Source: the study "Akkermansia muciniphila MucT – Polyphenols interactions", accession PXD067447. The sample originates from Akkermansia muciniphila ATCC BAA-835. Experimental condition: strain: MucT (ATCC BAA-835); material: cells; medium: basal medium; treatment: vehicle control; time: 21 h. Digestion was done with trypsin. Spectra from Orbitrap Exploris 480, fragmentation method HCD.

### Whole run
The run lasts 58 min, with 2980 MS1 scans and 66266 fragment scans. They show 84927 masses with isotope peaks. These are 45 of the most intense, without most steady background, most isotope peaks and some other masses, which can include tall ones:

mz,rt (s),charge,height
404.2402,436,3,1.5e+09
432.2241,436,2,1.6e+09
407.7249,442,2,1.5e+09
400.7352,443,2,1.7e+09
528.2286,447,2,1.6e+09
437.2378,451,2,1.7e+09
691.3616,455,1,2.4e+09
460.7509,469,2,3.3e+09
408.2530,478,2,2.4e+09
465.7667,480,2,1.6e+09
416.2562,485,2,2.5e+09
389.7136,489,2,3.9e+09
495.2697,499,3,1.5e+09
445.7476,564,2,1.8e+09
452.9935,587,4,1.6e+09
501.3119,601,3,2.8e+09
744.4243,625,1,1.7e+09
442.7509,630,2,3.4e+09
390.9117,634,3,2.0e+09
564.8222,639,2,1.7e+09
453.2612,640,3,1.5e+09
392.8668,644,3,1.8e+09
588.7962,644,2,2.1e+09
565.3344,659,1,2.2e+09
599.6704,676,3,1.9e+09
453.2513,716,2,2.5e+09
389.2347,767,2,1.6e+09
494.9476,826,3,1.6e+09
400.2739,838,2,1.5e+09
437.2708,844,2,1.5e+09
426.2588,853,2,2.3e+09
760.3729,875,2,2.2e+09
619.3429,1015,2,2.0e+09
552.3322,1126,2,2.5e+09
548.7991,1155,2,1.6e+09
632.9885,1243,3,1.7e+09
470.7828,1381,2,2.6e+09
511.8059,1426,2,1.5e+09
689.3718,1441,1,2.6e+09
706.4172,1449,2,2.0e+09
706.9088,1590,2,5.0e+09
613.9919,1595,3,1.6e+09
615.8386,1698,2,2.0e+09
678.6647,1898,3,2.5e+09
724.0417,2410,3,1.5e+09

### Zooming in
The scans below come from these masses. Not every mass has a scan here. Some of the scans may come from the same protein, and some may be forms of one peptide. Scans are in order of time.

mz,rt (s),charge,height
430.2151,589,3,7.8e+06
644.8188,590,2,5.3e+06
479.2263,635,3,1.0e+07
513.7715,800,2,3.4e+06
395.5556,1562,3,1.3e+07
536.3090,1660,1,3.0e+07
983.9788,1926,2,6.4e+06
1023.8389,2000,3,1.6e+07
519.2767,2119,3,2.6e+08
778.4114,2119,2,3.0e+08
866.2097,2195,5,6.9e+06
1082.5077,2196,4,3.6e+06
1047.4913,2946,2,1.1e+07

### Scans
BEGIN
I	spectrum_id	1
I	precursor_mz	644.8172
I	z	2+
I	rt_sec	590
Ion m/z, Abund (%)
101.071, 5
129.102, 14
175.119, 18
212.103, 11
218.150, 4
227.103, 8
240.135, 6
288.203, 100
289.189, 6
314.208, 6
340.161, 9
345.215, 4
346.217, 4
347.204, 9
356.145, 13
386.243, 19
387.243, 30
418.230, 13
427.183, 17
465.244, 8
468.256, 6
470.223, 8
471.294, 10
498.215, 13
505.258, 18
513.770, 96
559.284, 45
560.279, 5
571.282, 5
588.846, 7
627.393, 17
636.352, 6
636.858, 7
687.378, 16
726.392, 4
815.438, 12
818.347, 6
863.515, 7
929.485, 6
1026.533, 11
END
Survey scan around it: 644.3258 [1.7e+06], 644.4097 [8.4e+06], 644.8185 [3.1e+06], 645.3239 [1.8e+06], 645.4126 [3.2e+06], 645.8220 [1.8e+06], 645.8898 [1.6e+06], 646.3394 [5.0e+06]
Labelled peaks: 175.119 y(1) +R; 347.204 y(3) +TA; 559.284 y(5) +PD; 687.378 y(6) +K; 815.438 y(7) +Q; 929.485 y(8) +N; 465.244 y(8) 2+; 1026.533 y(9) +P; 513.770 y(9) 2+; 571.282 y(10) 2+ +D; 505.258 y(9)-NH3 2+; 212.103 int PN; 340.161 int PNQ; 468.256 int PNQK; 101.071 Q immonium
Peptide candidates: {"FDPNQKPDTAR": "firm, 99%"}
Source protein: Glutamate decarboxylase (Amuc_0372, B2UN99)

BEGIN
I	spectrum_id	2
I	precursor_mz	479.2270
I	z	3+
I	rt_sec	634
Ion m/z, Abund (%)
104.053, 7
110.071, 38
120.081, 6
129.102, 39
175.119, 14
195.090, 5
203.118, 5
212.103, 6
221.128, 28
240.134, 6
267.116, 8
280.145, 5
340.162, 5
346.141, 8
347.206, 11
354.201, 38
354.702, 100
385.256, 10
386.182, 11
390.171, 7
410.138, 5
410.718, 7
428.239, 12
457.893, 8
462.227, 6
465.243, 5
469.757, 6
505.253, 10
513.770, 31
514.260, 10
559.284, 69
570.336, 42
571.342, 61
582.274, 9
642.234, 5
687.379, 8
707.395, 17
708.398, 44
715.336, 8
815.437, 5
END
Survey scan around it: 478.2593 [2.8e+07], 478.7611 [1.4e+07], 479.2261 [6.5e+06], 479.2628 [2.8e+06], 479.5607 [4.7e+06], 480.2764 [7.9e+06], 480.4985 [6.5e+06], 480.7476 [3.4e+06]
Compared with scan 1, the neutral mass is about 147.04 Da heavier. Shared peaks include that scan's y(1), y(3), y(5), y(6), y(7), y(8) 2+ and y(9) 2+.
Labelled peaks: 175.119 y(1) +R; 347.206 y(3) +TA; 462.227 y(4) +D; 559.284 y(5) +P; 280.145 y(5) 2+; 687.379 y(6) +K; 815.437 y(7) +Q; 465.243 y(8) 2+ +N; 513.770 y(9) 2+ +P; 410.138 b(3) +M[+15.9949]FD; 505.253 y(9)-NH3 2+; 346.141 b(3)-CH4SO; 267.116 a(2); 457.893 p-CH4SO 3+; 340.162 int PNQ; 104.053 M immonium; 120.081 F immonium
Peptide candidates: {"M[+15.9949]FDPNQKPDTAR": "firm, 99%"}
Source protein: Glutamate decarboxylase (Amuc_0372, B2UN99)
Looks chimeric with: TFHGQPLR (2+, m/z 478.26): 385.256 y(3); 386.182 b(3); 570.336 y(5); 707.395 y(6)

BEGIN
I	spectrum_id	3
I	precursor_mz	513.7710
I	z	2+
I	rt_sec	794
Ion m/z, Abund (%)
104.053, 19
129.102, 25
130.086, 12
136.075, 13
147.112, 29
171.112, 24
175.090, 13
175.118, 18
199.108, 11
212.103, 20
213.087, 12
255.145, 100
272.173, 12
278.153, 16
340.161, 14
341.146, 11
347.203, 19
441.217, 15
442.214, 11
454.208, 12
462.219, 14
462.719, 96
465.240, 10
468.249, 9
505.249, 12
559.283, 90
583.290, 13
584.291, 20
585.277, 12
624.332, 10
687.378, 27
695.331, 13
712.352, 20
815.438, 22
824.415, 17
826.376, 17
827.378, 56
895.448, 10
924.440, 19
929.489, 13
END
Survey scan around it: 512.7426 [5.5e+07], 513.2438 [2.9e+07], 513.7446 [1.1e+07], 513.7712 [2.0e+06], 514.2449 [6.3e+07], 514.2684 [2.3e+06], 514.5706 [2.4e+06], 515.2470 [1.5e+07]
Relative to scan 1, this peptide measures about 262.09 Da lighter. Shared peaks include that scan's y(1), y(3), y(5), y(6), y(7), y(8) and y(8) 2+.
Labelled peaks: 175.118 y(1) +R; 347.203 y(3) +TA; 559.283 y(5) +PD; 687.378 y(6) +K; 815.438 y(7) +Q; 929.489 y(8) +N; 465.240 y(8) 2+; 212.103 b(2) +PN; 340.161 b(3) +Q; 468.249 b(4) +K; 505.249 p-NH3 2+
Peptide candidates: {"PNQKPDTAR": "firm, 99%"}
Source protein: Glutamate decarboxylase (Amuc_0372, B2UN99)

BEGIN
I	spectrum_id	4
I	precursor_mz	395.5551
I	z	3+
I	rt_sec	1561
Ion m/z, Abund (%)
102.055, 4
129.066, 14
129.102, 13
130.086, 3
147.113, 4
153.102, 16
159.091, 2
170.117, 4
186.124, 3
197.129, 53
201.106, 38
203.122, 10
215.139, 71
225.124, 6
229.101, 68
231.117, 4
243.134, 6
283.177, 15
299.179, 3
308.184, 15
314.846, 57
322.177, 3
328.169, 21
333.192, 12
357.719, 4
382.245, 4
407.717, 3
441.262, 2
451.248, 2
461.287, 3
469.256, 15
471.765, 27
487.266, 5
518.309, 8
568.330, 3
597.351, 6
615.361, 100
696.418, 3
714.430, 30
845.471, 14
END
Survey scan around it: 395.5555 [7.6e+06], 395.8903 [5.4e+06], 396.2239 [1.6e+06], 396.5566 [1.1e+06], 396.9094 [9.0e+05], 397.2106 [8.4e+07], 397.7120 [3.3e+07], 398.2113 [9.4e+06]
Labelled peaks: 147.113 y(1) +K; 333.192 y(2) +W; 461.287 y(3) +K; 518.309 y(4) +G; 615.361 y(5) +P; 308.184 y(5) 2+; 714.430 y(6) +V; 357.719 y(6) 2+; 845.471 y(7) +M; 471.765 y(8) 2+ +P; 314.846 y(8) 3+; 243.134 b(2) +EI; 129.102 y(1)-H2O; 130.086 y(1)-NH3; 225.124 b(2)-H2O; 322.177 b(3)-H2O; 102.055 a(1); 215.139 a(2); 186.124 int GK; 197.129 int VP; 201.106 int PM-CO; 203.122 int MV-CO; 229.101 int PM; 231.117 int MV; 283.177 int PGK; 328.169 int PMV; 382.245 int VPGK; 469.256 int PGKW; 159.091 W immonium
Peptide candidates: {"EIPMVPGKWK": "firm, 99%"}
Source protein: Glutamate decarboxylase (Amuc_0372, B2UN99)

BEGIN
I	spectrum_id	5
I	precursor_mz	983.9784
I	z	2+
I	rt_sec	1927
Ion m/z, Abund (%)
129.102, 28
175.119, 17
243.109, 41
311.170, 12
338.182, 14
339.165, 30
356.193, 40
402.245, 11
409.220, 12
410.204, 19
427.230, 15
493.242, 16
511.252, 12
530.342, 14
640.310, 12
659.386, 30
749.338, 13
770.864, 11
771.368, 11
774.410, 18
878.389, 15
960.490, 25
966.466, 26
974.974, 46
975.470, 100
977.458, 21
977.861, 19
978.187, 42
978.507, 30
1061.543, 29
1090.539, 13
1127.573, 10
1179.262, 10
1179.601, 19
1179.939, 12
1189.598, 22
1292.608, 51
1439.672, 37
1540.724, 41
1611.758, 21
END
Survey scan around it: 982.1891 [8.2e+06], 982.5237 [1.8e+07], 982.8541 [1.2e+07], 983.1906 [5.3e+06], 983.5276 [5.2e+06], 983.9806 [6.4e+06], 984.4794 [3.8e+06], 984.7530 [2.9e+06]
Labelled peaks: 175.119 y(1) +R; 402.245 y(3) +QV; 530.342 y(4) +K; 659.386 y(5) +E; 774.410 y(6) +D; 960.490 y(7) +W; 1061.543 y(8) +T; 1189.598 y(9) +Q; 1292.608 y(10) +C; 1439.672 y(11) +F; 1540.724 y(12) +T; 770.864 y(12) 2+; 1611.758 y(13) +A; 243.109 b(2) +QN; 356.193 b(3) +L; 427.230 b(4) +A; 338.182 b(3)-H2O; 339.165 b(3)-NH3; 409.220 b(4)-H2O; 410.204 b(4)-NH3; 511.252 b(5)-NH3; 974.974 p-H2O 2+; 975.470 p-NH3 2+; 771.368 y(12) 2+ isotope
Peptide candidates: {"QNLATFCQTWDEKQVR": "firm, 99%"}
Source protein: Glutamate decarboxylase (Amuc_0372, B2UN99)

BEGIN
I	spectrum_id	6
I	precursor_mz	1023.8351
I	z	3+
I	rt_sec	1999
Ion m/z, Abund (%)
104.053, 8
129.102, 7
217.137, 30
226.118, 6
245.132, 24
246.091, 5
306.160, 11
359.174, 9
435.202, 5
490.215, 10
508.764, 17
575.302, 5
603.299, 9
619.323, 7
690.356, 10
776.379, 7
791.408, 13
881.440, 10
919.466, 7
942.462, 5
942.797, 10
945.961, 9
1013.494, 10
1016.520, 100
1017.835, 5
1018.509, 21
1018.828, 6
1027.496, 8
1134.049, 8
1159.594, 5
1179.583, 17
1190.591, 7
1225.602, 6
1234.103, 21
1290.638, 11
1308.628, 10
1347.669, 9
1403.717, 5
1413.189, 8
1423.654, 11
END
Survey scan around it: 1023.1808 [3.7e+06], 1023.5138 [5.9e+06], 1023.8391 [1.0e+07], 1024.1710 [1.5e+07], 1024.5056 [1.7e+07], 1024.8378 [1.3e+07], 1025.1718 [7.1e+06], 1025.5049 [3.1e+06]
Labelled peaks: 306.160 y(2) +MR; 435.202 y(3) +E; 619.323 y(5) +AI; 690.356 y(6) +A; 791.408 y(7) +T; 919.466 y(8) +Q; 1016.520 y(9) +P; 508.764 y(9) 2+; 1179.583 y(10) +Y; 1308.628 y(11) +E; 1423.654 y(12) +D; 776.379 y(13) 2+ +K; 1134.049 y(19) 2+; 1234.103 y(21) 2+ +SI; 1347.669 y(23) 2+ +NL; 1413.189 y(24) 2+ +M; 942.462 y(24) 3+; 245.132 b(2) +ML; 490.215 b(4) +MN; 603.299 b(5) +L; 1159.594 b(10); 1290.638 b(11) +M; 1403.717 b(12) +I; 881.440 b(15) 2+ +DKD; 945.961 b(16) 2+ +E; 1027.496 b(17) 2+ +Y; 217.137 a(2); 575.302 a(5); 1017.835 p-H2O 3+; 226.118 int PQ; 246.091 int MN; 359.174 int LMN; 104.053 M immonium; 942.797 y(24) 3+ isotope
Peptide candidates: {"MLMNLSINKNMIDKDEYPQTAAIEMR": "fair, 75%", "MLMNISINKNMIDKDEYPQTAAIEMR": "speculative, 20%"}
Source protein: Glutamate decarboxylase (Amuc_0372, B2UN99)

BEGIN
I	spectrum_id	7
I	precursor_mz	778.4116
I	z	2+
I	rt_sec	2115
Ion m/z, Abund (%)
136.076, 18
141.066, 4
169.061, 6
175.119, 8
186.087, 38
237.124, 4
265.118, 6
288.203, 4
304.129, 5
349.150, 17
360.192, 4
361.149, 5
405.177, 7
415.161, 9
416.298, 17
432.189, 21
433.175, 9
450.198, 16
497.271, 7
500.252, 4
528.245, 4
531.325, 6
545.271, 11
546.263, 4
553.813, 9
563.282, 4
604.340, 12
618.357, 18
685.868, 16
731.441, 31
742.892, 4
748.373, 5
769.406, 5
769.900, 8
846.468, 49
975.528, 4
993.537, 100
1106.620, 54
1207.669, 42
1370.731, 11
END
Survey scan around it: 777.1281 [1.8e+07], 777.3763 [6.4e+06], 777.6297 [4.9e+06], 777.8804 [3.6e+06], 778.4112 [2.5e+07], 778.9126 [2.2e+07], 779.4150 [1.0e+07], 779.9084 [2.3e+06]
Labelled peaks: 175.119 y(1) +R; 288.203 y(2) +L; 416.298 y(3) +K; 531.325 y(4) +D; 618.357 y(5) +S; 731.441 y(6) +L; 846.468 y(7) +D; 993.537 y(8) +F; 497.271 y(8) 2+; 1106.620 y(9) +L; 553.813 y(9) 2+; 1207.669 y(10) +T; 604.340 y(10) 2+; 1370.731 y(11) +Y; 685.868 y(11) 2+; 742.892 y(12) 2+ +N; 186.087 b(2) +AN; 349.150 b(3) +Y; 450.198 b(4) +T; 563.282 b(5) +L; 975.528 y(8)-H2O; 169.061 b(2)-NH3; 432.189 b(4)-H2O; 433.175 b(4)-NH3; 545.271 b(5)-H2O; 769.406 p-H2O 2+; 769.900 p-NH3 2+; 237.124 int YT-CO; 265.118 int YT; 136.076 Y immonium
Peptide candidates: {"ANYTLFDLSDKLR": "firm, 99%"}
Source protein: Glutamate decarboxylase (Amuc_0372, B2UN99)

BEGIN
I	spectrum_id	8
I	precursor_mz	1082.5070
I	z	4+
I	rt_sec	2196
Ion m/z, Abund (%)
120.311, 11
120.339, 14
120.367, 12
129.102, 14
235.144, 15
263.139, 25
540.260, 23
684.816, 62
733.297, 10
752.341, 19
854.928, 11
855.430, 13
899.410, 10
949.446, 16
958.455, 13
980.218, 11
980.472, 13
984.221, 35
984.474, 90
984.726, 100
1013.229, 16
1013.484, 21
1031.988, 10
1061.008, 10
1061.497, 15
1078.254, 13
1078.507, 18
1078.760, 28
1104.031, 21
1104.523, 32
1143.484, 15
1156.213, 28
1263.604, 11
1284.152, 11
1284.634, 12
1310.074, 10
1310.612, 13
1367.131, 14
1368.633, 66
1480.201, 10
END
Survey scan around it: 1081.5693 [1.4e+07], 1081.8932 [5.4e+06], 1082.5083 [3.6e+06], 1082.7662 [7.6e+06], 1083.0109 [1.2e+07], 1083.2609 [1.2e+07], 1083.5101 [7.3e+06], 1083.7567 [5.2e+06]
Labelled peaks: 540.260 y(4); 752.341 y(6) +PD; 899.410 y(7) +F; 1143.484 y(9) +DE; 1368.633 y(11) +PK; 684.816 y(11) 2+; 854.928 y(14) 2+ +NLL; 1061.008 y(18) 2+; 1104.523 y(19) 2+ +S; 1156.213 y(31) 3+; 984.221 y(35) 4+; 733.297 b(6); 958.455 b(8) +KP; 1031.988 b(18) 2+; 1104.031 b(20) 2+ +GS; 1310.074 b(24) 2+; 1367.131 b(25) 2+ +N; 949.446 b(26) 3+ +L; 1480.201 b(27) 2+ +L; 1078.254 p-NH3 4+; 855.430 y(14) 2+ isotope; 984.474 y(35) 4+ isotope; 984.726 y(35) 4+ 2nd isotope; 1078.507 p-NH3 4+ isotope; 1078.760 p-NH3 4+ 2nd isotope
Peptide candidates: {"MFDPNQKPDTARAENSIFGSPEADNLLPKDEFPDYAMR": "good, 90%"}
Source protein: Glutamate decarboxylase (Amuc_0372, B2UN99)

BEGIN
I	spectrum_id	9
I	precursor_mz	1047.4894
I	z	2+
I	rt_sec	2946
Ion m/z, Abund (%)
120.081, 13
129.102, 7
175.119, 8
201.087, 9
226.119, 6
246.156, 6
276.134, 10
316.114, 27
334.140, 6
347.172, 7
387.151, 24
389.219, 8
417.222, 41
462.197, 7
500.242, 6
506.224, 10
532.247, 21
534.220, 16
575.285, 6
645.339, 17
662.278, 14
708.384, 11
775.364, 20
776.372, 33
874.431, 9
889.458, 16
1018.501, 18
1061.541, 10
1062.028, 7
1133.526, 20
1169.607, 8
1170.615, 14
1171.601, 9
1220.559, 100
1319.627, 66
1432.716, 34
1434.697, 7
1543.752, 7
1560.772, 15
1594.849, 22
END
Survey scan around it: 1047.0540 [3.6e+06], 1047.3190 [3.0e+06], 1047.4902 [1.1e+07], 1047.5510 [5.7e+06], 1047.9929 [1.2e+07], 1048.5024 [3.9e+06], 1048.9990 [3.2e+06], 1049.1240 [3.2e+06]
Labelled peaks: 175.119 y(1) +R; 246.156 y(2) +A; 417.222 y(4) +GN; 532.247 y(5) +D; 776.372 y(7) +ML; 889.458 y(8) +L; 1018.501 y(9) +E; 1133.526 y(10) +D; 1220.559 y(11) +S; 1319.627 y(12) +V; 1432.716 y(13) +L; 1560.772 y(14) +Q; 201.087 b(2) +AE; 316.114 b(3) +D; 387.151 b(4) +A; 534.220 b(5) +F; 662.278 b(6) +Q; 775.364 b(7) +L; 874.431 b(8) +V; 1543.752 y(14)-NH3; 506.224 a(5); 276.134 int FQ; 334.140 int DAF; 347.172 int AFQ; 389.219 int FQL; 462.197 int DAFQ; 120.081 F immonium
Peptide candidates: {"AEDAFQLVSDELMLDGNAR": "good, 90%"}
Source protein: Glutamate decarboxylase (Amuc_0372, B2UN99)

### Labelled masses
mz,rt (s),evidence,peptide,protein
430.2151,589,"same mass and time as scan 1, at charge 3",FDPNQKPDTAR,Glutamate decarboxylase (B2UN99)
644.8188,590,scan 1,FDPNQKPDTAR,Glutamate decarboxylase (B2UN99)
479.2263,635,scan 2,M[+15.9949]FDPNQKPDTAR,Glutamate decarboxylase (B2UN99)
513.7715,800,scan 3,PNQKPDTAR,Glutamate decarboxylase (B2UN99)
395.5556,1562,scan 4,EIPMVPGKWK,Glutamate decarboxylase (B2UN99)
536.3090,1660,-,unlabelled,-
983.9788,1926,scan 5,QNLATFCQTWDEKQVR,Glutamate decarboxylase (B2UN99)
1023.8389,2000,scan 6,MLMNLSINKNMIDKDEYPQTAAIEMR (I or L uncertain),Glutamate decarboxylase (B2UN99)
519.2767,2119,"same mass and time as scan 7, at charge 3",ANYTLFDLSDKLR,Glutamate decarboxylase (B2UN99)
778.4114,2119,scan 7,ANYTLFDLSDKLR,Glutamate decarboxylase (B2UN99)
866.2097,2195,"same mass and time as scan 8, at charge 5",MFDPNQKPDTARAENSIFGSPEADNLLPKDEFPDYAMR,Glutamate decarboxylase (B2UN99)
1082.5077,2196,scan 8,MFDPNQKPDTARAENSIFGSPEADNLLPKDEFPDYAMR,Glutamate decarboxylase (B2UN99)
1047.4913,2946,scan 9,AEDAFQLVSDELMLDGNAR,Glutamate decarboxylase (B2UN99)

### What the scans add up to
- Scans 1, 2, 3, 4, 5, 6, 7, 8 and 9: 9 peptides of Glutamate decarboxylase (Amuc_0372, B2UN99). These scans cover residues 1-99, 177-186 and 386-398 of its 466 residues.